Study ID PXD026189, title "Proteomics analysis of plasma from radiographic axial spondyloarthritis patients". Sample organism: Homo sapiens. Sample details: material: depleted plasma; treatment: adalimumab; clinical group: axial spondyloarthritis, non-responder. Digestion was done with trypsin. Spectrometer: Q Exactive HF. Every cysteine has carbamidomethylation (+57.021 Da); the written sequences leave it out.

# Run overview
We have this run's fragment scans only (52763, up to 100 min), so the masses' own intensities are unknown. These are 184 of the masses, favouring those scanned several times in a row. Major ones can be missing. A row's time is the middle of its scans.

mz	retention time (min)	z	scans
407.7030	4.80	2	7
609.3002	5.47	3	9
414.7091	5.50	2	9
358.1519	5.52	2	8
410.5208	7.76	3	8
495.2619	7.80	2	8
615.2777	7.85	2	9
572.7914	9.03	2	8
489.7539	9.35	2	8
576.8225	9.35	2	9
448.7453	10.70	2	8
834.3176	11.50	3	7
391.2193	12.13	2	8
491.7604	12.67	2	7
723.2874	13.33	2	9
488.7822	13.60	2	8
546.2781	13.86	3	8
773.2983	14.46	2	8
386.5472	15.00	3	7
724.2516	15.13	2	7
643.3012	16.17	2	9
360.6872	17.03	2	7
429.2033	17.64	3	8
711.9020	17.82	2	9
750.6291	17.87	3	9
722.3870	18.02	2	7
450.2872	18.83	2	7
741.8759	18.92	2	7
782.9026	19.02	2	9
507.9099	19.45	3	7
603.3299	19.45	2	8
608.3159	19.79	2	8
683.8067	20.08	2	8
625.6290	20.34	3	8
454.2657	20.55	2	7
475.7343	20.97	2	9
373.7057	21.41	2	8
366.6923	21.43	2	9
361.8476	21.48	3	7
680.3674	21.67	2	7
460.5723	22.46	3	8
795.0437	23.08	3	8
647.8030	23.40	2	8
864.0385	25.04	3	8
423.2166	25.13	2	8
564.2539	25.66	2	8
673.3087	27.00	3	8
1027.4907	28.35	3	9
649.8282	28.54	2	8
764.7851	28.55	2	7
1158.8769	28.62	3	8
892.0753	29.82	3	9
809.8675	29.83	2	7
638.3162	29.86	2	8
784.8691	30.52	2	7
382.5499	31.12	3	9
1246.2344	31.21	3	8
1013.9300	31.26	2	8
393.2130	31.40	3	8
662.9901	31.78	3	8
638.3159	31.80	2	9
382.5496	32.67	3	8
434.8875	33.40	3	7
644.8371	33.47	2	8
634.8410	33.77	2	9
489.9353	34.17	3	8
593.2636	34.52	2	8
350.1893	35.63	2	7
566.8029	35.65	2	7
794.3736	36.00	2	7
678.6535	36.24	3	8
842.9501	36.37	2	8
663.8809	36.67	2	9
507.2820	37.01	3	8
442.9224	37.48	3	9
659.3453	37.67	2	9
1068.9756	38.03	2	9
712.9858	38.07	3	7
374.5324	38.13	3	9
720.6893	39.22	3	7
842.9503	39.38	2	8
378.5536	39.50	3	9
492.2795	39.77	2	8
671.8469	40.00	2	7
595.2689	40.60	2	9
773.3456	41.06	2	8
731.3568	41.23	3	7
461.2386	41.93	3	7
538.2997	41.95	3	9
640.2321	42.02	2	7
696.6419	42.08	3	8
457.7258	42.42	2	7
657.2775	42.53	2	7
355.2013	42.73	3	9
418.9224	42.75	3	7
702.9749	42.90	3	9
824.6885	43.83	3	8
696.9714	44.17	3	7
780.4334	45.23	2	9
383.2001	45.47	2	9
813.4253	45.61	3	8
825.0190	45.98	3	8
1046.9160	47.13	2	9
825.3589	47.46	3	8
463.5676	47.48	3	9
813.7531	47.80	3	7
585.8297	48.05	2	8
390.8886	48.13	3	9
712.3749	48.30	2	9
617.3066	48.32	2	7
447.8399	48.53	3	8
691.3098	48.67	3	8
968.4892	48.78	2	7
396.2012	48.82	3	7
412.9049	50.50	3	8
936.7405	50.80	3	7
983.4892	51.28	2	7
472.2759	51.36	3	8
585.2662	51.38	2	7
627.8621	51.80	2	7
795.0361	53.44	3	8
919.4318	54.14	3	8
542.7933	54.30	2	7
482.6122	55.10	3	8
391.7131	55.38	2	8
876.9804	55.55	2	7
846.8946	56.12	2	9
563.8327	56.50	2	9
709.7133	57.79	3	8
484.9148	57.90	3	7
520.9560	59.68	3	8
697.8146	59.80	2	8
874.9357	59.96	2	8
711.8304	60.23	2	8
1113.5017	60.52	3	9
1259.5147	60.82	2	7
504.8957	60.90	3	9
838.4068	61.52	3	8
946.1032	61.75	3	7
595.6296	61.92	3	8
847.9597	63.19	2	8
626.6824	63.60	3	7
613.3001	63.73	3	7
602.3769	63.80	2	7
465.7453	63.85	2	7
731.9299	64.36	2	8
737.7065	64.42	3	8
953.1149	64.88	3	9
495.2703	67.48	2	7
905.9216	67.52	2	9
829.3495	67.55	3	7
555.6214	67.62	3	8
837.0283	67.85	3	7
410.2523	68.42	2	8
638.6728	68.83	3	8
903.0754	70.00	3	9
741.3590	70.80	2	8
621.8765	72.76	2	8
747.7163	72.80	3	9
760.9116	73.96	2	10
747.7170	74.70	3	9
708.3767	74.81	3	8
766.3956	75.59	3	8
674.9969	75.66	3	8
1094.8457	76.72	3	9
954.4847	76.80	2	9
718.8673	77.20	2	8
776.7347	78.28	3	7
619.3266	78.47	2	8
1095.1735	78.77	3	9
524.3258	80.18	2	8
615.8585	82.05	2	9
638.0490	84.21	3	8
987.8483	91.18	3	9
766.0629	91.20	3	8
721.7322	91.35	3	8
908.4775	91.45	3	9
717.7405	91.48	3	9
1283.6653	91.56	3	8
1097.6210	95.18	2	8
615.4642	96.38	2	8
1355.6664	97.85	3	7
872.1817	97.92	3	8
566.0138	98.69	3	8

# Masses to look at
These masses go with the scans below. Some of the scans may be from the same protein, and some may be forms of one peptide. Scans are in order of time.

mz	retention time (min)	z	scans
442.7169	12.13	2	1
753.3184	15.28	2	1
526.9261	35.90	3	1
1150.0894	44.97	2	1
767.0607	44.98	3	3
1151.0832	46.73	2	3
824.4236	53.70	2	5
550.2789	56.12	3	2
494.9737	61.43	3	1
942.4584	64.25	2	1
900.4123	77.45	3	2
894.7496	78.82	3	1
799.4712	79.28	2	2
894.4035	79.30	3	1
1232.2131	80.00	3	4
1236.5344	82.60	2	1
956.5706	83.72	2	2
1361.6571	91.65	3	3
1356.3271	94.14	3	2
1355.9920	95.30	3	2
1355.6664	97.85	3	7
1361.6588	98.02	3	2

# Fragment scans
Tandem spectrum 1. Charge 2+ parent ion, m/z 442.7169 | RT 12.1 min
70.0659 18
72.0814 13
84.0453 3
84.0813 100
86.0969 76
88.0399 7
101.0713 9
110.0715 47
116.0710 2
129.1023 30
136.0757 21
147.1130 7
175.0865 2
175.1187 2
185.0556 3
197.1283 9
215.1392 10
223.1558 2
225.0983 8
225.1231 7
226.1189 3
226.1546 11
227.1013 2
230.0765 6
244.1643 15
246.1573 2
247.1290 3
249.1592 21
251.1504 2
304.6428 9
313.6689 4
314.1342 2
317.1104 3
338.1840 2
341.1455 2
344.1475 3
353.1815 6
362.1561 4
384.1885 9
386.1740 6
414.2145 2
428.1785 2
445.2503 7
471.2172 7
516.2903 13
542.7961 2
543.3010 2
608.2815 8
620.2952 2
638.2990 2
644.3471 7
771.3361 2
Suggested sequence: IYHSHID (prob. 65%)
Protein: Ceruloplasmin (CP, P00450), if the peptide is right
Ion assignments:
- imm. L/I, 86.0969
- imm. D, 88.0399
- imm. H, 110.0715
- imm. Y, 136.0757
- y2, 247.1290
- a2, 249.1592
- y5++, 304.6428
- internal SHI, 338.1840
- internal HSH-H2O, 344.1475
- internal HSH, 362.1561
- y3, 384.1885
- y6++, 386.1740
- b3, 414.2145
- y4, 471.2172
- y5, 608.2815
- b5-H2O, 620.2952
- b5, 638.2990
- y6, 771.3361

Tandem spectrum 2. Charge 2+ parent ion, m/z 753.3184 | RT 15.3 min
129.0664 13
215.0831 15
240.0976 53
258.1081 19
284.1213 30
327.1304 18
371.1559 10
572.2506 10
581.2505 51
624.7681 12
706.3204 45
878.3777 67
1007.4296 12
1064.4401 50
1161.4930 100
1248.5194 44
Suggested sequence: EQSPGEGDGNCVTR (prob. 90%)
Protein: Ceruloplasmin (CP, P00450)
Ion assignments:
- b2-H2O, 240.0976
- b2, 258.1081
- internal PGE, 284.1213
- b3-H2O, 327.1304
- internal SPGE, 371.1559
- y11-H2O++, 572.2506
- y11++, 581.2505
- y12++, 624.7681
- y8, 878.3777
- y10, 1064.4401
- y11, 1161.4930
- y12, 1248.5194

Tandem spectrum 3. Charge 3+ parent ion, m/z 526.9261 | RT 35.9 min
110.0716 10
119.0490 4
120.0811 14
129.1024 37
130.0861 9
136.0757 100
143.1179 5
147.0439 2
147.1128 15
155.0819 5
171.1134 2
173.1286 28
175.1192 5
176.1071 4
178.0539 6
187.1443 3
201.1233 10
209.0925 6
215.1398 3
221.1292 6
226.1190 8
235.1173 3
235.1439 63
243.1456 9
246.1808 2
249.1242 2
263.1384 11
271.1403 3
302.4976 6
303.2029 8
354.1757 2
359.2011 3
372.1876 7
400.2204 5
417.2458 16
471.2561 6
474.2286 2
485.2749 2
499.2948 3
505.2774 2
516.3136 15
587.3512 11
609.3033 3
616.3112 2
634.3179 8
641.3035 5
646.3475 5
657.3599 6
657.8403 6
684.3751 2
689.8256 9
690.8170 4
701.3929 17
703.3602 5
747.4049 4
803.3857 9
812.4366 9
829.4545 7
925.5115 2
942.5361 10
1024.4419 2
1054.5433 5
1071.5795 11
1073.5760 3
Suggested sequence: SLPGLSM(+15.99)CAEDRVK (prob. 85%)
Protein: Ceruloplasmin (CP, P00450)
Ion assignments:
- y1-H2O, 129.1024
- y1-NH3, 130.0861
- y1, 147.1128
- a2, 173.1286
- b2, 201.1233
- y2, 246.1808
- y6++, 359.2011
- y4-H2O, 499.2948
- y11-CH4SO++, 609.3033
- y11++, 641.3035
- y5, 646.3475
- y12++, 689.8256
- y8, 1024.4419

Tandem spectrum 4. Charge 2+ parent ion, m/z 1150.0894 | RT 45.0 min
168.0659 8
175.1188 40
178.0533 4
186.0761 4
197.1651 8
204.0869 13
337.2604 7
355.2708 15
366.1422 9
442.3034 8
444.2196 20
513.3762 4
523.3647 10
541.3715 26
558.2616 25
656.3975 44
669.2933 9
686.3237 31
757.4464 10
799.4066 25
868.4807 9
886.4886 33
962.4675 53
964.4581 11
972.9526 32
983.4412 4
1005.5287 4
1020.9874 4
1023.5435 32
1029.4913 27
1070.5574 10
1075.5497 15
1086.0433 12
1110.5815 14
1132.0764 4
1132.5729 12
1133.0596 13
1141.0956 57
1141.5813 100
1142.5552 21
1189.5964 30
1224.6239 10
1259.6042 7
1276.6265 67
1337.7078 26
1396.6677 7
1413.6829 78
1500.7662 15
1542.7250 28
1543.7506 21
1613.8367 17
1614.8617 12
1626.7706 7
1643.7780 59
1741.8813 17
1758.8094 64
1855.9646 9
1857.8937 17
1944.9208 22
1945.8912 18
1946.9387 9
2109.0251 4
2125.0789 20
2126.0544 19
Suggested sequence: KLISVDTEHSNIYLQNGPDR (prob. 99%)
Protein: Ceruloplasmin (CP, P00450)
Ion assignments:
- y1, 175.1188
- b3-H2O, 337.2604
- b3, 355.2708
- b4, 442.3034
- y4, 444.2196
- a5, 513.3762
- b5-H2O, 523.3647
- b5, 541.3715
- y5, 558.2616
- b6, 656.3975
- y6-NH3, 669.2933
- y6, 686.3237
- b7, 757.4464
- y7, 799.4066
- b8-H2O, 868.4807
- b8, 886.4886
- y8, 962.4675
- y17-NH3++, 964.4581
- y17++, 972.9526
- b18++, 1005.5287
- y18-NH3++, 1020.9874
- b9, 1023.5435
- y18++, 1029.4913
- y9, 1075.5497
- y19++, 1086.0433
- b10, 1110.5815
- prec-H2O++, 1141.0956
- prec-NH3++, 1141.5813
- y10, 1189.5964
- b11, 1224.6239
- y11-NH3, 1259.6042
- y11, 1276.6265
- b12, 1337.7078
- y12-NH3, 1396.6677
- y12, 1413.6829
- b13, 1500.7662
- y13, 1542.7250
- b14, 1613.8367
- y14-NH3, 1626.7706
- y14, 1643.7780
- y15, 1758.8094
- b16, 1855.9646
- y16, 1857.8937
- y17, 1944.9208
- b19, 2125.0789

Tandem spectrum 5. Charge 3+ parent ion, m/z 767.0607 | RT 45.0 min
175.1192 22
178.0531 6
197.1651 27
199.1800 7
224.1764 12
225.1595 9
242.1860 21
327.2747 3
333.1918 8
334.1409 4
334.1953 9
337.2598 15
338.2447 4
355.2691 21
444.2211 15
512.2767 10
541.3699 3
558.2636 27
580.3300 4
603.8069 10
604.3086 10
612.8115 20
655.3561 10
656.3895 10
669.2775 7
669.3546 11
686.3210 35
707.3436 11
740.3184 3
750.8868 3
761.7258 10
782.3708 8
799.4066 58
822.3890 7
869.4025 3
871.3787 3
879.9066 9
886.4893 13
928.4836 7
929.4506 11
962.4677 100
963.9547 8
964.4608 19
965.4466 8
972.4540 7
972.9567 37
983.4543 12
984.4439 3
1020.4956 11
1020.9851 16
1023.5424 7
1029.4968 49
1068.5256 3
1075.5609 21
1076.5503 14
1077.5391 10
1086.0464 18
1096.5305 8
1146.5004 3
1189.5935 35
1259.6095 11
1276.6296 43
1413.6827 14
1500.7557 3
Same neutral mass as scan 4, in a different charge state and at about the same time. The peaks in common include scan 4's y8, y9, y10, y11, y12, y17++, y18++ and y19++.
Suggested sequence: KLISVDTEHSNIYLQNGPDR (prob. 99%)
Protein: Ceruloplasmin (CP, P00450)
Ion assignments:
- y1, 175.1192
- b2-H2O, 224.1764
- b2-NH3, 225.1595
- b2, 242.1860
- a3, 327.2747
- b3-H2O, 337.2598
- b3-NH3, 338.2447
- b3, 355.2691
- y4, 444.2211
- b9++, 512.2767
- b5, 541.3699
- y5, 558.2636
- b11-H2O++, 603.8069
- b11-NH3++, 604.3086
- b11++, 612.8115
- b6, 656.3895
- b12++, 669.3546
- y6, 686.3210
- y12++, 707.3436
- b13++, 750.8868
- y7-NH3, 782.3708
- y7, 799.4066
- y14++, 822.3890
- y15-NH3++, 871.3787
- y15++, 879.9066
- b8, 886.4893
- b16++, 928.4836
- y16++, 929.4506
- y8, 962.4677
- y17-H2O++, 963.9547
- y17++, 972.9567
- y18-H2O++, 1020.4956
- y18-NH3++, 1020.9851
- b9, 1023.5424
- y18++, 1029.4968
- y9, 1075.5609
- y19-NH3++, 1077.5391
- y19++, 1086.0464
- y10, 1189.5935
- y11-NH3, 1259.6095
- y11, 1276.6296
- y12, 1413.6827
- b13, 1500.7557

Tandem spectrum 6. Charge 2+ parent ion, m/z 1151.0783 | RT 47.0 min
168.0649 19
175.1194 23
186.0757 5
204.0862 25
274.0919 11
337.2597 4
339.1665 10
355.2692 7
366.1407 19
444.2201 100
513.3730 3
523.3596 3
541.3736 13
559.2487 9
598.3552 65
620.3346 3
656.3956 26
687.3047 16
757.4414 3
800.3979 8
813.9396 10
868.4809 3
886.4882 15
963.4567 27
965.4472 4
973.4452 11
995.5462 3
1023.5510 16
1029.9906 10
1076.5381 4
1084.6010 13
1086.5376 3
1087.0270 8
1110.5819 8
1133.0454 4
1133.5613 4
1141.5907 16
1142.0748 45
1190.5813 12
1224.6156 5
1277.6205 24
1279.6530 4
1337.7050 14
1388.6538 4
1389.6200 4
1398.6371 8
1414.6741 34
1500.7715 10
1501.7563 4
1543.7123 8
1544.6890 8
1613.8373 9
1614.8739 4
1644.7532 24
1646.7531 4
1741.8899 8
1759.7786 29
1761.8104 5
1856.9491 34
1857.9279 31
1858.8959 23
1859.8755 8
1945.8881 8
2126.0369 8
Suggested sequence: KLISVDTEHSNIYLQN(+0.98)GPDR isolated at M+1 (prob. 90%)
Protein: Ceruloplasmin (CP, P00450)
Ion assignments:
- y1, 175.1194
- b3-H2O, 337.2597
- b3, 355.2692
- y4, 444.2201
- a5, 513.3730
- b5-H2O, 523.3596
- b5, 541.3736
- y5, 559.2487
- b6, 656.3956
- y6, 687.3047
- b7, 757.4414
- y7, 800.3979
- b8-H2O, 868.4809
- b8, 886.4882
- y8, 963.4567
- y17++, 973.4452
- a9, 995.5462
- b9, 1023.5510
- y18++, 1029.9906
- y9, 1076.5381
- y19++, 1086.5376
- b10, 1110.5819
- prec-H2O++, 1141.5907
- prec-NH3++, 1142.0748
- y10, 1190.5813
- b11, 1224.6156
- y11, 1277.6205
- b12, 1337.7050
- y12, 1414.6741
- b13, 1500.7715
- y13, 1543.7123
- b14, 1613.8373
- y14, 1644.7532
- b15, 1741.8899
- y15, 1759.7786
- b16, 1856.9491
- y17, 1945.8881
- b19, 2126.0369

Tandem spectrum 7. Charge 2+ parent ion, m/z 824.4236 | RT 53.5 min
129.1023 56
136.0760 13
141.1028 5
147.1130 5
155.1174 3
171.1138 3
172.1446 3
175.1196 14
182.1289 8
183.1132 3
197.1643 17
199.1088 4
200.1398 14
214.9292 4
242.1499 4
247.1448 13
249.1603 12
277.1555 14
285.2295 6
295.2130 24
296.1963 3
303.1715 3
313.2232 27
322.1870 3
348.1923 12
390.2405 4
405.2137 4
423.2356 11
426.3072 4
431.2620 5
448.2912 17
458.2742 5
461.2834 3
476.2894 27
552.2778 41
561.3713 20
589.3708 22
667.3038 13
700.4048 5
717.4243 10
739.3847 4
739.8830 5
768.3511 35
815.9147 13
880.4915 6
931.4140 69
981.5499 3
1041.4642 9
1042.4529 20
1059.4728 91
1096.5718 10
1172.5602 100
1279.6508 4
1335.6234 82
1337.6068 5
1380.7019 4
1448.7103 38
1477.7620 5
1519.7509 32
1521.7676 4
Suggested sequence: KALYLQYTDETFR (prob. 99%)
Protein: Ceruloplasmin (CP, P00450)
Ion assignments:
- imm. Y, 136.0760
- a2, 172.1446
- y1, 175.1196
- b2-H2O, 182.1289
- b2-NH3, 183.1132
- b2, 200.1398
- internal LQ, 242.1499
- internal LY-CO, 249.1603
- internal LY, 277.1555
- a3, 285.2295
- b3-H2O, 295.2130
- b3-NH3, 296.1963
- b3, 313.2232
- y2, 322.1870
- internal ALY, 348.1923
- internal LYL, 390.2405
- internal YLQ, 405.2137
- y3, 423.2356
- a4, 448.2912
- b4-H2O, 458.2742
- b4, 476.2894
- y4, 552.2778
- b5, 589.3708
- y5, 667.3038
- b6-NH3, 700.4048
- b6, 717.4243
- y6, 768.3511
- prec-NH3++, 815.9147
- b7, 880.4915
- y7, 931.4140
- b8, 981.5499
- y8-H2O, 1041.4642
- y8-NH3, 1042.4529
- y8, 1059.4728
- b9, 1096.5718
- y9, 1172.5602
- y10, 1335.6234
- y11, 1448.7103
- y12, 1519.7509

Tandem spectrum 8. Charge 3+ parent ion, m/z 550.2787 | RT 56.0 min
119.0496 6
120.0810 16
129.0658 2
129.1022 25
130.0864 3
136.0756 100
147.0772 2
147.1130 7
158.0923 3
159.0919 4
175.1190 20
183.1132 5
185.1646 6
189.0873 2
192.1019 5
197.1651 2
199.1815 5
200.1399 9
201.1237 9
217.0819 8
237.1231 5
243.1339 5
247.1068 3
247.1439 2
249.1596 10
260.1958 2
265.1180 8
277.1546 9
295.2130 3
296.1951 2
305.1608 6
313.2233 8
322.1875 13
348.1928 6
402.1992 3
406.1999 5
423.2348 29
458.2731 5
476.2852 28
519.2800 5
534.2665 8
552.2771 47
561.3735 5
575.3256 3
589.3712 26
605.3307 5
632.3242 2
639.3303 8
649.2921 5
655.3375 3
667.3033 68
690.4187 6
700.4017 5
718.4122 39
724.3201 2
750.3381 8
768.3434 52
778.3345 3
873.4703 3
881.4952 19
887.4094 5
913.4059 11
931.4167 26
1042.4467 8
Compared with scan 7, this peptide measures about 0.98 Da heavier. Recurring here: that scan's b4, b5, y1, y2, y3, y4, y5 and y7. Shifted by that mass: scan 7's b6 to 718.4122.
Suggested sequence: KALYLQ(+0.98)YTDETFR (prob. 99%)
Protein: Ceruloplasmin (CP, P00450)
Ion assignments:
- imm. F, 120.0810
- imm. Y, 136.0756
- y1-NH3, 158.0923
- y1, 175.1190
- b2-NH3, 183.1132
- internal TD-CO, 189.0873
- b2, 200.1399
- internal TD, 217.0819
- internal YT-CO, 237.1231
- internal LQ(+0.98), 243.1339
- internal YT-H2O, 247.1068
- internal LY-CO, 249.1596
- internal YT, 265.1180
- internal LY, 277.1546
- b3-H2O, 295.2130
- b3-NH3, 296.1951
- y2-NH3, 305.1608
- b3, 313.2233
- y2, 322.1875
- internal ALY, 348.1928
- internal YLQ(+0.98), 406.1999
- y3, 423.2348
- b4-H2O, 458.2731
- b4, 476.2852
- internal LYLQ(+0.98), 519.2800
- y4-H2O, 534.2665
- y4, 552.2771
- a5, 561.3735
- b5, 589.3712
- y5-H2O, 649.2921
- y5, 667.3033
- a6, 690.4187
- b6-H2O, 700.4017
- b6, 718.4122
- y6-H2O, 750.3381
- y7-H2O, 913.4059
- y7, 931.4167
- y8-H2O, 1042.4467

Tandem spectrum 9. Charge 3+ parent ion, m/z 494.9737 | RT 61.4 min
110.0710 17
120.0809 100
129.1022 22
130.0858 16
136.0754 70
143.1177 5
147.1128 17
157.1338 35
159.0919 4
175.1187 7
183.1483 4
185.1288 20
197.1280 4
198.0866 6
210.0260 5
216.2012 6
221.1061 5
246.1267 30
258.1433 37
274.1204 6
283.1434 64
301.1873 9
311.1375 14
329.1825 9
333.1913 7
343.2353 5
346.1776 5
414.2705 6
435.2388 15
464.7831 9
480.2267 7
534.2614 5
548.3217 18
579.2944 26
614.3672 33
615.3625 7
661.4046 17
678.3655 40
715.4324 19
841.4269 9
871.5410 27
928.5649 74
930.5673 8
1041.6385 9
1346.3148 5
Suggested sequence: IASGLIGPLIICKK (prob. 99%)
Protein: Ceruloplasmin (CP, P00450)
Ion assignments:
- y1-H2O, 129.1022
- y1-NH3, 130.0858
- y1, 147.1128
- a2, 157.1338
- b2, 185.1288
- internal SGL, 258.1433
- a4, 301.1873
- b4, 329.1825
- y3, 435.2388
- y8++, 464.7831
- y4, 548.3217
- y5, 661.4046
- y7, 871.5410
- y8, 928.5649
- y9, 1041.6385

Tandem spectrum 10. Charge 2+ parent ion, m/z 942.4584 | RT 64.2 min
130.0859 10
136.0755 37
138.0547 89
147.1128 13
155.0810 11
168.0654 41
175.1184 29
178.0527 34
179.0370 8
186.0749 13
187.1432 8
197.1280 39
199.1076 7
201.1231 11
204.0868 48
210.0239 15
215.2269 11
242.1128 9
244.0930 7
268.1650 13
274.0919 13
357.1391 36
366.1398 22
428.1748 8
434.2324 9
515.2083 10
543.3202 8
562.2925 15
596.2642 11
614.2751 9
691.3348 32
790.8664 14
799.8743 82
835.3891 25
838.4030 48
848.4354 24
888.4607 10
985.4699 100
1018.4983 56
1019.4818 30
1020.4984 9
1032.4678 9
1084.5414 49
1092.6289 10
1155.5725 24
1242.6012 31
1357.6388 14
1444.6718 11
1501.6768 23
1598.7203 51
Suggested sequence: LTAPGSDSAVFFEQGTTR (prob. 99%)
Protein: Ceruloplasmin (CP, P00450)
Ion assignments:
- internal PG, 155.0810
- y1, 175.1184
- a2, 187.1432
- b2-H2O, 197.1280
- internal PGS, 242.1128
- b3-H2O, 268.1650
- internal PGSD, 357.1391
- y4, 434.2324
- internal PGSDSA, 515.2083
- y5, 562.2925
- y6, 691.3348
- y15-H2O++, 790.8664
- y15++, 799.8743
- y16++, 835.3891
- y7, 838.4030
- y8, 985.4699
- y9, 1084.5414
- y10, 1155.5725
- y11, 1242.6012
- y12, 1357.6388
- y13, 1444.6718
- y14, 1501.6768
- y15, 1598.7203

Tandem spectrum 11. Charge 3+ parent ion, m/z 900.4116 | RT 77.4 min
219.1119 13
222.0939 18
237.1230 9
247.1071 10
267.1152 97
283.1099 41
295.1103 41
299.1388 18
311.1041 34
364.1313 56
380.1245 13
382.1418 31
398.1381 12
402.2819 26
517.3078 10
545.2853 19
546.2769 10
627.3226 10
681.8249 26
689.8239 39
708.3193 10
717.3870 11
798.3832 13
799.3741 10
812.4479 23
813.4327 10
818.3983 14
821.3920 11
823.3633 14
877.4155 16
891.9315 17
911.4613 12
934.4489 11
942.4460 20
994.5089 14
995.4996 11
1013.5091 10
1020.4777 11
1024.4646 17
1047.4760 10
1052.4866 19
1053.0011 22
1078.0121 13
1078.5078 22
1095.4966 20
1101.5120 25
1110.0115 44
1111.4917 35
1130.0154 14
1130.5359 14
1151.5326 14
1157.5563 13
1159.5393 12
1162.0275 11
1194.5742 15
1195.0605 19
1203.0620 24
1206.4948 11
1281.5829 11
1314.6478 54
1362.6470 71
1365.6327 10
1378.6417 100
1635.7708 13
Suggested sequence: MYSVN(+0.98)GYTFGSLPGLSM(+15.99)CAEDRVK (prob. 98%)
Protein: Ceruloplasmin (CP, P00450)
Ion assignments:
- a2, 267.1152
- b2, 295.1103
- b3-H2O, 364.1313
- b3, 382.1418
- y3, 402.2819
- y4, 517.3078
- y12++, 689.8239
- y6, 717.3870
- y15++, 818.3983
- y7, 877.4155
- y16++, 891.9315
- y17++, 942.4460
- y8, 1024.4646
- y19++, 1052.4866
- y20-CH4SO++, 1078.0121
- y20-CH4SO++ iso1, 1078.5078
- y20-NH3++, 1101.5120
- y20++, 1110.0115
- y9, 1111.4917
- y21++, 1159.5393
- y22++, 1203.0620
- y11, 1281.5829
- y12-CH4SO, 1314.6478
- y12, 1378.6417
- y15, 1635.7708

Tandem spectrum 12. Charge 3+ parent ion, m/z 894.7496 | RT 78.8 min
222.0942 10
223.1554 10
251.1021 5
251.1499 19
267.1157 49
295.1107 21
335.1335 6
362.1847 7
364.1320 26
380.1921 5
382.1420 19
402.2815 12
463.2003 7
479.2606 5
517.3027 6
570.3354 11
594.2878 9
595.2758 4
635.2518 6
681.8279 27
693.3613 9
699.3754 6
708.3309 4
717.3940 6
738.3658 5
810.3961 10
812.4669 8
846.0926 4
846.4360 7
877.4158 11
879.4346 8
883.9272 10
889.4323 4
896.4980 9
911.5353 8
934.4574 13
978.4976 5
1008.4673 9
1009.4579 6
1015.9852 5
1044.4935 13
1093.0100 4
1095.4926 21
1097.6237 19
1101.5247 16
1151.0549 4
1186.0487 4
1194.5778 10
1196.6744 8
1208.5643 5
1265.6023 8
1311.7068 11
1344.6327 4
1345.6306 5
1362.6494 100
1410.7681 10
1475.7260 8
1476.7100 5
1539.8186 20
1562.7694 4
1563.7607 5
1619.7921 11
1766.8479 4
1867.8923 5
Against scan 11, the neutral mass is about 16.99 Da lighter. Recurring here: scan 11's b2, b3, y3, y4, y6 and y7. Shifted by that mass, divided by the ion's charge: that scan's y20++ to 1101.5247, y21++ to 1151.0549, y22++ to 1194.5778.
Suggested sequence: MYSVNGYTFGSLPGLSMCAEDRVK (prob. 99%)
Protein: Ceruloplasmin (CP, P00450)
Ion assignments:
- internal YS, 251.1021
- a2, 267.1157
- b2, 295.1107
- internal NGY, 335.1335
- b3-H2O, 364.1320
- b3, 382.1420
- y3, 402.2815
- b4-H2O, 463.2003
- y4, 517.3027
- b6-NH3, 635.2518
- y12++, 681.8279
- y6-H2O, 699.3754
- y6, 717.3940
- y13++, 738.3658
- y15++, 810.3961
- y7, 877.4158
- y16++, 883.9272
- y17++, 934.4574
- y8, 1008.4673
- y18++, 1015.9852
- y19++, 1044.4935
- y20-NH3++, 1093.0100
- y9, 1095.4926
- y20++, 1101.5247
- y21++, 1151.0549
- y22-NH3++, 1186.0487
- y22++, 1194.5778
- y10, 1208.5643
- y11, 1265.6023
- y12-H2O, 1344.6327
- y12-NH3, 1345.6306
- y12, 1362.6494
- y13, 1475.7260
- y14, 1562.7694
- y14 iso1, 1563.7607
- y15, 1619.7921
- y16, 1766.8479
- y17, 1867.8923

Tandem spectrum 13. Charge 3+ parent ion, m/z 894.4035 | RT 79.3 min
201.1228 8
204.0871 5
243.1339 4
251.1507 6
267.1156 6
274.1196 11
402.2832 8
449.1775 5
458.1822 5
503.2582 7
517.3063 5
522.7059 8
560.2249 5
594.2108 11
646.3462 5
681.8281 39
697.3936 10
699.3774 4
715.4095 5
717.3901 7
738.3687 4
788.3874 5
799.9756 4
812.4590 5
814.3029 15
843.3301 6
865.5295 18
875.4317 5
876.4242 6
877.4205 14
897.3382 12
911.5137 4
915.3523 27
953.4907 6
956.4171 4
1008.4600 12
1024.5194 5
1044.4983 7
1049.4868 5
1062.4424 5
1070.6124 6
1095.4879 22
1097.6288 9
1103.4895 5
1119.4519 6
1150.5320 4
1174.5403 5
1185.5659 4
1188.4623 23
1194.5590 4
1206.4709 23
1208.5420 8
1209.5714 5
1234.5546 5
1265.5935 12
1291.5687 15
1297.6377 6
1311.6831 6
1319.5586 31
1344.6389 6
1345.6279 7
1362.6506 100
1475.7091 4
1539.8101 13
Against scan 12, the neutral mass is about 1.04 Da lighter. Shared peaks include scan 12's y8, y9, y11, y12, y12++, y13, y13++ and y19++.
Suggested sequence: M(+15.99)YSVN(-17.03)GYTFGSLPGLSMCAEDRVK (prob. 70%)
Protein: Ceruloplasmin (CP, P00450), if the peptide is right
Ion assignments:
- internal SL, 201.1228
- y3, 402.2832
- y4, 517.3063
- y5, 646.3462
- y12++, 681.8281
- y6-H2O, 699.3774
- y6, 717.3901
- y13++, 738.3687
- b7, 814.3029
- y16-NH3++, 875.4317
- y7, 877.4205
- b8-H2O, 897.3382
- b8, 915.3523
- y8, 1008.4600
- y19++, 1044.4983
- b9, 1062.4424
- y9, 1095.4879
- b10, 1119.4519
- b11-H2O, 1188.4623
- b11, 1206.4709
- y11, 1265.5935
- a12, 1291.5687
- b12, 1319.5586
- y12-H2O, 1344.6389
- y12-NH3, 1345.6279
- y12, 1362.6506
- y13, 1475.7091

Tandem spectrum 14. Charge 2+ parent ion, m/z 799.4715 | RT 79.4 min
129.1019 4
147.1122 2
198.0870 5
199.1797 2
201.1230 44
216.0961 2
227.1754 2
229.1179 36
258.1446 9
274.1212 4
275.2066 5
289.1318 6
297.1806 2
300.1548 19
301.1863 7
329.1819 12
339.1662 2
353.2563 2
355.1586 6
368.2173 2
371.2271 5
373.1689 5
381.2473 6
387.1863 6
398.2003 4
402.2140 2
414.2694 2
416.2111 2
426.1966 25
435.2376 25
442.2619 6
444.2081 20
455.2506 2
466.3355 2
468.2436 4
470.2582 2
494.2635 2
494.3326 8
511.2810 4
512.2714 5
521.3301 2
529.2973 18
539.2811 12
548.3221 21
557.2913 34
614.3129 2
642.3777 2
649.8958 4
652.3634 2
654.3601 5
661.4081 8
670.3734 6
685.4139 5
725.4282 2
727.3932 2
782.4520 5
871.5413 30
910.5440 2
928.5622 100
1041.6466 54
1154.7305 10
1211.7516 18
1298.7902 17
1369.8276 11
Compared with scan 9, the neutral mass is about 115.03 Da heavier. Shared peaks include that scan's y1, y3, y4, y5, y7, y8 and y9. Shifted by that mass: that scan's b2 to 300.1548 (b3 here), b4 to 444.2081 (b5 here).
Suggested sequence: DIASGLIGPLIICKK (prob. 99%)
Protein: Ceruloplasmin (CP, P00450)
Ion assignments:
- y1-H2O, 129.1019
- y1, 147.1122
- internal ASG-H2O, 198.0870
- internal LI-CO, 199.1797
- a2, 201.1230
- internal ASG, 216.0961
- internal LI, 227.1754
- b2, 229.1179
- internal SGL, 258.1446
- internal IC, 274.1212
- y2, 275.2066
- internal CK, 289.1318
- b3, 300.1548
- internal IASG, 329.1819
- internal SGLI, 371.2271
- internal LIGP, 381.2473
- b4, 387.1863
- internal ICK, 402.2140
- a5, 416.2111
- b5-H2O, 426.1966
- y3, 435.2376
- b5, 444.2081
- y9++, 521.3301
- a6, 529.2973
- b6-H2O, 539.2811
- y4, 548.3221
- b6, 557.2913
- a7, 642.3777
- y12++, 649.8958
- b7-H2O, 652.3634
- y5, 661.4081
- b7, 670.3734
- y13++, 685.4139
- b8, 727.3932
- y7, 871.5413
- y8, 928.5622
- y9, 1041.6466
- y10, 1154.7305
- y11, 1211.7516
- y12, 1298.7902
- y13, 1369.8276

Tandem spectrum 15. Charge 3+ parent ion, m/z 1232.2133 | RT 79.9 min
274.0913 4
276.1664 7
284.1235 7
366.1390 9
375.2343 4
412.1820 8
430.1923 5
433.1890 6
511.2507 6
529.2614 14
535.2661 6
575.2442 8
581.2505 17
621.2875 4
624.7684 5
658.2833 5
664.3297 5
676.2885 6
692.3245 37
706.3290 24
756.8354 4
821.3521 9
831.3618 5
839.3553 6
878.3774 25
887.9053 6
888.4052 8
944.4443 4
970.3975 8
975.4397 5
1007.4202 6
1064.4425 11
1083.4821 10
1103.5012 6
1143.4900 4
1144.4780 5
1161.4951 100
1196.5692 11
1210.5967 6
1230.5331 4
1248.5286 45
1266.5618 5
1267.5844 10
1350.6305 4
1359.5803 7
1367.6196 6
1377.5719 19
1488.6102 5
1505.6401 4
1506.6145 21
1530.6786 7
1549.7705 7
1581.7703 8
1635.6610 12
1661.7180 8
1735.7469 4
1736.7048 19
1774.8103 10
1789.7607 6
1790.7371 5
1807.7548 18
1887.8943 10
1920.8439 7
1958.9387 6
Compared with scan 2, this peptide measures about 2189.00 Da heavier. Shared peaks include scan 2's y8, y10, y11, y11++, y12 and y12++.
Suggested sequence: ADDKVYPGEQYTYMLLATEEQ(+0.98)SPGEGDGNCVTR (prob. 99%)
Protein: Ceruloplasmin (CP, P00450)
Ion assignments:
- y2, 276.1664
- internal PGE, 284.1235
- y3, 375.2343
- b4-H2O, 412.1820
- b4, 430.1923
- b5-H2O, 511.2507
- b5, 529.2614
- y4, 535.2661
- internal PGEQY, 575.2442
- y11++, 581.2505
- y12++, 624.7684
- a6, 664.3297
- b6, 692.3245
- y6, 706.3290
- b13-H2O++, 756.8354
- y7, 821.3521
- b14++, 831.3618
- y8, 878.3774
- b15++, 887.9053
- b15++ iso1, 888.4052
- b16++, 944.4443
- b9, 975.4397
- y9, 1007.4202
- y10, 1064.4425
- b10, 1103.5012
- y11-H2O, 1143.4900
- y11-NH3, 1144.4780
- y11, 1161.4951
- y12, 1248.5286
- b11, 1266.5618
- b12, 1367.6196
- y13, 1377.5719
- y14-H2O, 1488.6102
- y14, 1506.6145
- b13, 1530.6786
- y15, 1635.6610
- b14, 1661.7180
- y16, 1736.7048
- b15, 1774.8103
- y17, 1807.7548
- b16, 1887.8943
- y18, 1920.8439
- b17, 1958.9387

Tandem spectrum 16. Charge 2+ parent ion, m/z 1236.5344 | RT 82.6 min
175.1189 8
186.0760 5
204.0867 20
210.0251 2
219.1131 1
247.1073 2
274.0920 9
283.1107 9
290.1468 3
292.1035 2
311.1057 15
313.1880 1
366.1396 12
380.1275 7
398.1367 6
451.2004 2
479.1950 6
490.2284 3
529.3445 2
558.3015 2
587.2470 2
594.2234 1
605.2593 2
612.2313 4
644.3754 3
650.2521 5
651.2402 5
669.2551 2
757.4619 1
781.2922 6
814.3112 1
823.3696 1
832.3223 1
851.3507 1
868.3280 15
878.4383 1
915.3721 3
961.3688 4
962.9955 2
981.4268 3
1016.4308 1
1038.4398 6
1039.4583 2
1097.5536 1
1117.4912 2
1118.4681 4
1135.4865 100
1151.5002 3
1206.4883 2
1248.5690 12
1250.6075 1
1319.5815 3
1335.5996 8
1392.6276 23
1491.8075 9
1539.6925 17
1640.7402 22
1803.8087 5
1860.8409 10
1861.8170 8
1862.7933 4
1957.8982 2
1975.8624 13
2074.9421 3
Against scan 11, this peptide measures about 227.16 Da lighter. Moved by the same mass: scan 11's y3 to 175.1189 (y1 here), y4 to 290.1468 (y2 here), y6 to 490.2284 (y4 here), y7 to 650.2521 (y5 here).
Suggested sequence: M(+15.99)YSVN(+0.98)GYTFGSLPGLSMCAEDR (prob. 99%)
Protein: Ceruloplasmin (CP, P00450)
Ion assignments:
- y1, 175.1189
- b2-CH4SO, 247.1073
- a2, 283.1107
- y2, 290.1468
- b2, 311.1057
- b3-H2O, 380.1275
- b3, 398.1367
- b4-H2O, 479.1950
- y4, 490.2284
- b5-H2O, 594.2234
- b6-CH4SO, 605.2593
- b5, 612.2313
- y5, 650.2521
- b6-H2O, 651.2402
- b6, 669.2551
- y6, 781.2922
- b7-H2O, 814.3112
- b7, 832.3223
- y7, 868.3280
- b8-H2O, 915.3721
- y8, 981.4268
- b9-CH4SO, 1016.4308
- y9, 1038.4398
- y10-H2O, 1117.4912
- y10-NH3, 1118.4681
- y10, 1135.4865
- b11-H2O, 1206.4883
- y11, 1248.5690
- b12-H2O, 1319.5815
- y12, 1335.5996
- y13, 1392.6276
- y14, 1539.6925
- y15, 1640.7402
- y16, 1803.8087
- y17, 1860.8409
- y18, 1975.8624
- y19, 2074.9421

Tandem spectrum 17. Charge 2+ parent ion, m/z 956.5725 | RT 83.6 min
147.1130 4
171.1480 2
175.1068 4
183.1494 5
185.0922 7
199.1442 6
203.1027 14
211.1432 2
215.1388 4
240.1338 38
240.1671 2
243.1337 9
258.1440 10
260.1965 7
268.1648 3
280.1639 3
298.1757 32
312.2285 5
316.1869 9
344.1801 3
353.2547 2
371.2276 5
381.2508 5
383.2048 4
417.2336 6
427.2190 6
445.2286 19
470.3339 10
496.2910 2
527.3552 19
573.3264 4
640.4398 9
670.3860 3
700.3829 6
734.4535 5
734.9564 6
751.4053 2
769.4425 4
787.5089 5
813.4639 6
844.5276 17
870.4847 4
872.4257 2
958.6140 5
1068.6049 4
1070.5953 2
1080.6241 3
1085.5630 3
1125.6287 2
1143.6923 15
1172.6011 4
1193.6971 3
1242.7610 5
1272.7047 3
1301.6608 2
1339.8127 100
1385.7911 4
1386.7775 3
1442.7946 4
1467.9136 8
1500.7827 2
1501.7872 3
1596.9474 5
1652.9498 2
Suggested sequence: TTIEKPVWLGFLGPIIK (prob. 99%)
Protein: Ceruloplasmin (CP, P00450)
Ion assignments:
- y1, 147.1130
- a2, 175.1068
- internal PI-CO, 183.1494
- b2-H2O, 185.0922
- b2, 203.1027
- internal PI, 211.1432
- internal TI, 215.1388
- internal EK-H2O, 240.1338
- internal IE, 243.1337
- internal EK, 258.1440
- y2, 260.1965
- internal LGP, 268.1648
- b3-H2O, 298.1757
- b3, 316.1869
- internal TIE, 344.1801
- internal IEK, 371.2276
- internal LGPI, 381.2508
- internal PVW, 383.2048
- a4, 417.2336
- b4-H2O, 427.2190
- b4, 445.2286
- y4, 470.3339
- internal PVWL, 496.2910
- y5, 527.3552
- b5, 573.3264
- y6, 640.4398
- internal PVWLGF, 700.3829
- y13++, 734.4535
- y13++ iso1, 734.9564
- b7, 769.4425
- y7, 787.5089
- y8, 844.5276
- b9, 1068.6049
- b10, 1125.6287
- y10, 1143.6923
- y11, 1242.7610
- b11, 1272.7047
- y12, 1339.8127
- b12, 1385.7911
- b13, 1442.7946
- y13, 1467.9136
- y14, 1596.9474
- b15, 1652.9498

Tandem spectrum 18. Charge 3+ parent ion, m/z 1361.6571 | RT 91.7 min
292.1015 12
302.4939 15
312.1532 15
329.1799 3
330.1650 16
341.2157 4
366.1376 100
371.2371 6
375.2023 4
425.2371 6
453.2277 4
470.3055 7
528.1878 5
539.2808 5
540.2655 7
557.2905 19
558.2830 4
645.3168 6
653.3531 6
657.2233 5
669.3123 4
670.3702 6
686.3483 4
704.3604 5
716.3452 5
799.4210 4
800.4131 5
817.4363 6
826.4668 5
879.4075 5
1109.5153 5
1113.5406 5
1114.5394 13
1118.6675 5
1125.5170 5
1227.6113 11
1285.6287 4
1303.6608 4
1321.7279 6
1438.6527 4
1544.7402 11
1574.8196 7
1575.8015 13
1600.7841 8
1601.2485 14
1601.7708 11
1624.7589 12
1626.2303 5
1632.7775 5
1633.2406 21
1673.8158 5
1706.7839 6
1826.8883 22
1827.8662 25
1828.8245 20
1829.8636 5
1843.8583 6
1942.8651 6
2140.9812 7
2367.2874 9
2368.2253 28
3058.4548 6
Suggested sequence: IDTINLFPATLFDAYM(+15.99)VAQNPGEWMLSCQ(+0.98)NLNHLK isolated at M+1 (prob. 90%)
Protein: Ceruloplasmin (CP, P00450)
Ion assignments:
- b3-H2O, 312.1532
- internal TIN, 329.1799
- b3, 330.1650
- internal INL, 341.2157
- internal NLF, 375.2023
- b4-H2O, 425.2371
- b5-H2O, 539.2808
- b5-NH3, 540.2655
- b5, 557.2905
- internal PATLFD, 645.3168
- b6-NH3, 653.3531
- b6, 670.3702
- b7-H2O, 799.4210
- b7-NH3, 800.4131
- b7, 817.4363
- y9, 1114.5394
- y10, 1227.6113
- y12, 1544.7402
- y28-CH4SO++, 1601.2485
- y28-NH3++, 1624.7589
- y28++, 1633.2406
- y29++, 1706.7839
- y15, 1827.8662
- y18, 2140.9812

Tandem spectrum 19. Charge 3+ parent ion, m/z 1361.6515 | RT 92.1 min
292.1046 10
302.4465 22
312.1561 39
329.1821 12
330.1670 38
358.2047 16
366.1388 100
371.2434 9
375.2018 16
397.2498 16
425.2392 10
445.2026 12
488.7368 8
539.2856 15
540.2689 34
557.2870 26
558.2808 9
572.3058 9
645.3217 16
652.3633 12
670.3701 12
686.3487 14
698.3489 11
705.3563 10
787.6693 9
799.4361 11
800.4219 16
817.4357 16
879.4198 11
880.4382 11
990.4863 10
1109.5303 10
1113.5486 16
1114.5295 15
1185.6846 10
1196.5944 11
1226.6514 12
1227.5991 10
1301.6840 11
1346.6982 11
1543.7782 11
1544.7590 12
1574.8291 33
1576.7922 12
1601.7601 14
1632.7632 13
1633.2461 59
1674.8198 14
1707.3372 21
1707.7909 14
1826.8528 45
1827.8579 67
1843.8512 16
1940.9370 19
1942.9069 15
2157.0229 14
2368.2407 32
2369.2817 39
Suggested sequence: IDTINLFPATLFDAYM(+15.99)VAQ(+0.98)NPGEWMLSCQNLNHLK isolated at M+1 (prob. 65%); IDTINLFPATLFDAYM(+15.99)VAQN(+0.98)PGEWMLSCQNLN(+0.98)HLK (prob. 5%); IDTINLFPATLFDAYM(+15.99)VAQN(+0.98)PGEWMLSCQ(+0.98)NLNHLK (prob. 5%)
Protein: Ceruloplasmin (CP, P00450), if the peptide is right
Ion assignments (best match):
- b3-H2O, 312.1561
- internal TIN, 329.1821
- b3, 330.1670
- internal NLF, 375.2018
- y3, 397.2498
- b4-H2O, 425.2392
- b5-H2O, 539.2856
- b5-NH3, 540.2689
- b5, 557.2870
- internal PATLFD, 645.3217
- b6-H2O, 652.3633
- b6, 670.3701
- b7-H2O, 799.4361
- b7-NH3, 800.4219
- b7, 817.4357
- y9, 1113.5486
- y10, 1226.6514
- b12, 1346.6982
- y12, 1543.7782
- y28++, 1633.2461
- y15, 1826.8528
- y15 iso1, 1827.8579
- y16, 1940.9370

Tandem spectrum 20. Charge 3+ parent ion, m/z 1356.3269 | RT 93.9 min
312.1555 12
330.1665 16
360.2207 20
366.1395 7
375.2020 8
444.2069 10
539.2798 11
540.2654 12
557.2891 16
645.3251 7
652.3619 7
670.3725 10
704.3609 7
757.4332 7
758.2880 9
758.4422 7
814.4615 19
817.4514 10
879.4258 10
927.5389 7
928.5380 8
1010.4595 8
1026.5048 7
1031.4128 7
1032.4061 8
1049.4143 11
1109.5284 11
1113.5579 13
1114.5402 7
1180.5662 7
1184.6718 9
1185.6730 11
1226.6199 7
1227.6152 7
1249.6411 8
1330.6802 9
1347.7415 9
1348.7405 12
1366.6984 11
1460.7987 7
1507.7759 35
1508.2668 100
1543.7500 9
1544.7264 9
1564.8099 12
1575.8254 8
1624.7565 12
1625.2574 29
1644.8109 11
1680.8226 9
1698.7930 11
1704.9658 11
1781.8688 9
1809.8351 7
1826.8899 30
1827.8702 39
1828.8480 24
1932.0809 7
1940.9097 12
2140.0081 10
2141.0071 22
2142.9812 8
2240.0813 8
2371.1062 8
Suggested sequence: IDTINLFPATLFDAYMVAQ(+0.98)NPGEWMLSCQNLNHLK isolated at M+1 (prob. 90%)
Protein: Ceruloplasmin (CP, P00450)
Ion assignments:
- b3-H2O, 312.1555
- b3, 330.1665
- internal NLF, 375.2020
- internal DTIN, 444.2069
- b5-H2O, 539.2798
- b5-NH3, 540.2654
- b5, 557.2891
- internal PATLFD, 645.3251
- b6-H2O, 652.3619
- b6, 670.3725
- b7, 817.4514
- y8, 1026.5048
- y9, 1113.5579
- y10, 1226.6199
- y10 iso1, 1227.6152
- y12, 1543.7500
- y28++, 1625.2574
- y29++, 1698.7930
- y15-NH3, 1809.8351
- b16, 1826.8899
- y16, 1940.9097
- y18, 2141.0071
- b20, 2240.0813
- y20, 2371.1062

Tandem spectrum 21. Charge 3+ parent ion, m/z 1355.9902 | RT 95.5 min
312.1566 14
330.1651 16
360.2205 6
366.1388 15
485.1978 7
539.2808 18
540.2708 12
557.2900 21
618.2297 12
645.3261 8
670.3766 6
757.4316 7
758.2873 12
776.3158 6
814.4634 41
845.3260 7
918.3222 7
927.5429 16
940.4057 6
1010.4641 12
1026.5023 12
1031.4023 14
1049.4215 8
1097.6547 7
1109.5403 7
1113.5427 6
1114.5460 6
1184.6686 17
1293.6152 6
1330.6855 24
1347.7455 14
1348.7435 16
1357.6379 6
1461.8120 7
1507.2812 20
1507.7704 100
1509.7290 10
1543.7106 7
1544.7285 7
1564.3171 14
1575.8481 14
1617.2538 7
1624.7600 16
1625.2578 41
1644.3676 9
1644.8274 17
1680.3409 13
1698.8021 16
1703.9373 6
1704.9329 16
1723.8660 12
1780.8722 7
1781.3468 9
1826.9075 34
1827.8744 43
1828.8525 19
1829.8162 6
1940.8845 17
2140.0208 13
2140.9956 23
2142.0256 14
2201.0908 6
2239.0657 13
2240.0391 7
Suggested sequence: IDTINLFPATLFDAYMVAQNPGEWMLSCQ(+0.98)NLNHLK (prob. 15%); IDTINLFPATLFDAYMVAQNPGEWMLSCQN(+0.98)LNHLK (prob. 15%); IDTINLFPATLFDAYMVAQNPGEWMLSCQNLN(+0.98)HLK (prob. 15%); IDTINLFPATLFDAYMVAQ(+0.98)NPGEWMLSCQNLNHLK (prob. 5%)
Too few site-determining ions to place the modification firmly.
Protein: Ceruloplasmin (CP, P00450), if the peptide is right
Ion assignments (best match):
- b3-H2O, 312.1566
- b3, 330.1651
- b5-H2O, 539.2808
- b5-NH3, 540.2708
- b5, 557.2900
- internal PATLFD, 645.3261
- b6, 670.3766
- y8-NH3, 1010.4641
- y9, 1114.5460
- y12, 1544.7285
- y28++, 1625.2578
- y29++, 1698.8021
- b16, 1826.9075
- y15, 1827.8744
- y18, 2140.9956
- b20, 2239.0657
- y19, 2240.0391

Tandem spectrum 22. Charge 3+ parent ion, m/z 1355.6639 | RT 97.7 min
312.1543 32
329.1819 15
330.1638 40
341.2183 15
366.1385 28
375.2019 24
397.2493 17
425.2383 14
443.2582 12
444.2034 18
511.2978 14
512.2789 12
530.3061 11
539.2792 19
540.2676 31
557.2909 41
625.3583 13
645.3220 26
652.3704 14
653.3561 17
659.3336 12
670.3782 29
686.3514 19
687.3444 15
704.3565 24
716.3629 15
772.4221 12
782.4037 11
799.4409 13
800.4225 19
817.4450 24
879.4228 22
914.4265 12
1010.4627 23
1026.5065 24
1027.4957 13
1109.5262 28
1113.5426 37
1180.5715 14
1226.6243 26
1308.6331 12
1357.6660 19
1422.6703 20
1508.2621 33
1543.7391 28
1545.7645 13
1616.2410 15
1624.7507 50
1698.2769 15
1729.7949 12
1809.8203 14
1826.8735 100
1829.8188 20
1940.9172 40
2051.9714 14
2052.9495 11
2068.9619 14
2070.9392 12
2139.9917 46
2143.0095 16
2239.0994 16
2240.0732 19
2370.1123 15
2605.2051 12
Suggested sequence: IDTINLFPATLFDAYMVAQNPGEWMLSCQNLNHLK (prob. 99%)
Protein: Ceruloplasmin (CP, P00450)
Ion assignments:
- b3-H2O, 312.1543
- internal TIN, 329.1819
- b3, 330.1638
- internal INL, 341.2183
- internal NLF, 375.2019
- y3, 397.2493
- b4-H2O, 425.2383
- internal DTIN, 444.2034
- y4, 511.2978
- b5-H2O, 539.2792
- b5-NH3, 540.2676
- b5, 557.2909
- internal PATLFD, 645.3220
- b6-H2O, 652.3704
- b6-NH3, 653.3561
- b6, 670.3782
- b7-H2O, 799.4409
- b7-NH3, 800.4225
- b7, 817.4450
- y8, 1026.5065
- y9, 1113.5426
- y10, 1226.6243
- y11, 1357.6660
- y12, 1543.7391
- y28-NH3++, 1616.2410
- y28++, 1624.7507
- y29++, 1698.2769
- y14, 1729.7949
- y15-NH3, 1809.8203
- b16, 1826.8735
- y16, 1940.9172
- y17-NH3, 2051.9714
- y17, 2068.9619
- y18, 2139.9917
- b20, 2239.0994
- y20, 2370.1123

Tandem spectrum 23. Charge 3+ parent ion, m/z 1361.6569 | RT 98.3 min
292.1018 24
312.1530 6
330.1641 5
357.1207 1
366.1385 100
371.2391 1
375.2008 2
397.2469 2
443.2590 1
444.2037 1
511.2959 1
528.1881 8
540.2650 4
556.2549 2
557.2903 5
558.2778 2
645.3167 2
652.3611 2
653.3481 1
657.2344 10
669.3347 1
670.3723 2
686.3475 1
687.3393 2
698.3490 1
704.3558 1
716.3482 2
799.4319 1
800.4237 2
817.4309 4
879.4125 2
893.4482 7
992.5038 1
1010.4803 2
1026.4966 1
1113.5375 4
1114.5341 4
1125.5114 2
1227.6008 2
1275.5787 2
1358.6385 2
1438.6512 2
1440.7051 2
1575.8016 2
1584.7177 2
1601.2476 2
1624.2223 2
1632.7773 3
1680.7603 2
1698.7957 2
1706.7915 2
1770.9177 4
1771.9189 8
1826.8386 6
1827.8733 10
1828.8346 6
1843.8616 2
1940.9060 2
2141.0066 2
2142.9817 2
Suggested sequence: IDTINLFPATLFDAYM(+15.99)VAQNPGEWMLSCQ(+0.98)NLNHLK isolated at M+1 (prob. 90%)
Protein: Ceruloplasmin (CP, P00450)
Ion assignments:
- b3-H2O, 312.1530
- b3, 330.1641
- internal NLF, 375.2008
- y3, 397.2469
- internal DTIN, 444.2037
- y4, 511.2959
- b5-NH3, 540.2650
- b5, 557.2903
- internal PATLFD, 645.3167
- b6-H2O, 652.3611
- b6-NH3, 653.3481
- b6, 670.3723
- b7-H2O, 799.4319
- b7-NH3, 800.4237
- b7, 817.4309
- y8-NH3, 1010.4803
- y9, 1114.5341
- y10, 1227.6008
- y21++, 1275.5787
- y11, 1358.6385
- y27++, 1584.7177
- y28-H2O++, 1624.2223
- y29++, 1706.7915
- y15, 1827.8733
- y18, 2141.0066

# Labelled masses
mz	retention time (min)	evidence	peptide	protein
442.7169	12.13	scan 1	IYHSHID (uncertain)	CP, if the peptide is right
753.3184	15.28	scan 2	EQSPGEGDGNCVTR	CP
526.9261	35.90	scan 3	SLPGLSM(+15.99)CAEDRVK	CP
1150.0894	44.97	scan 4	KLISVDTEHSNIYLQNGPDR	CP
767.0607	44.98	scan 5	KLISVDTEHSNIYLQNGPDR	CP
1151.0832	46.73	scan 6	KLISVDTEHSNIYLQN(+0.98)GPDR isolated at M+1	CP
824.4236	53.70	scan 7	KALYLQYTDETFR	CP
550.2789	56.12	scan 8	KALYLQ(+0.98)YTDETFR	CP
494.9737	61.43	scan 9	IASGLIGPLIICKK	CP
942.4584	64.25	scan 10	LTAPGSDSAVFFEQGTTR	CP
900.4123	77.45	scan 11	MYSVN(+0.98)GYTFGSLPGLSM(+15.99)CAEDRVK	CP
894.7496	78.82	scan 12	MYSVNGYTFGSLPGLSMCAEDRVK	CP
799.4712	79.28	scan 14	DIASGLIGPLIICKK	CP
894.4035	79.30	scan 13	M(+15.99)YSVN(-17.03)GYTFGSLPGLSMCAEDRVK (uncertain)	CP, if the peptide is right
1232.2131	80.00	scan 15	ADDKVYPGEQYTYMLLATEEQ(+0.98)SPGEGDGNCVTR	CP
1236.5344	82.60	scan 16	M(+15.99)YSVN(+0.98)GYTFGSLPGLSMCAEDR	CP
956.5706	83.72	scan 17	TTIEKPVWLGFLGPIIK	CP
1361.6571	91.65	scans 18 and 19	IDTINLFPATLFDAYM(+15.99)VAQNPGEWMLSCQ(+0.98)NLNHLK isolated at M+1	CP
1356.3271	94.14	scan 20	IDTINLFPATLFDAYMVAQ(+0.98)NPGEWMLSCQNLNHLK isolated at M+1	CP
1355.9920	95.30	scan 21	IDTINLFPATLFDAYMVAQNPGEWMLSCQ(+0.98)NLNHLK (only a guess)	CP, if the peptide is right
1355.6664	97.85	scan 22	IDTINLFPATLFDAYMVAQNPGEWMLSCQNLNHLK	CP
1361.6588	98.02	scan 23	IDTINLFPATLFDAYM(+15.99)VAQNPGEWMLSCQ(+0.98)NLNHLK isolated at M+1	CP

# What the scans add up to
- Scans 2, 3, 4, 5, 6, 7, 8, 9, 10, 11, 12, 14, 15, 16, 17, 18, 20, 22 and 23: 12 peptides of Ceruloplasmin (CP, P00450). These scans cover residues 43-62, 69-98, 145-177, 188-202, 259-282, 311-345 and 398-415 of its 1065 residues. Scans 1, 13, 19 and 21 may belong here too.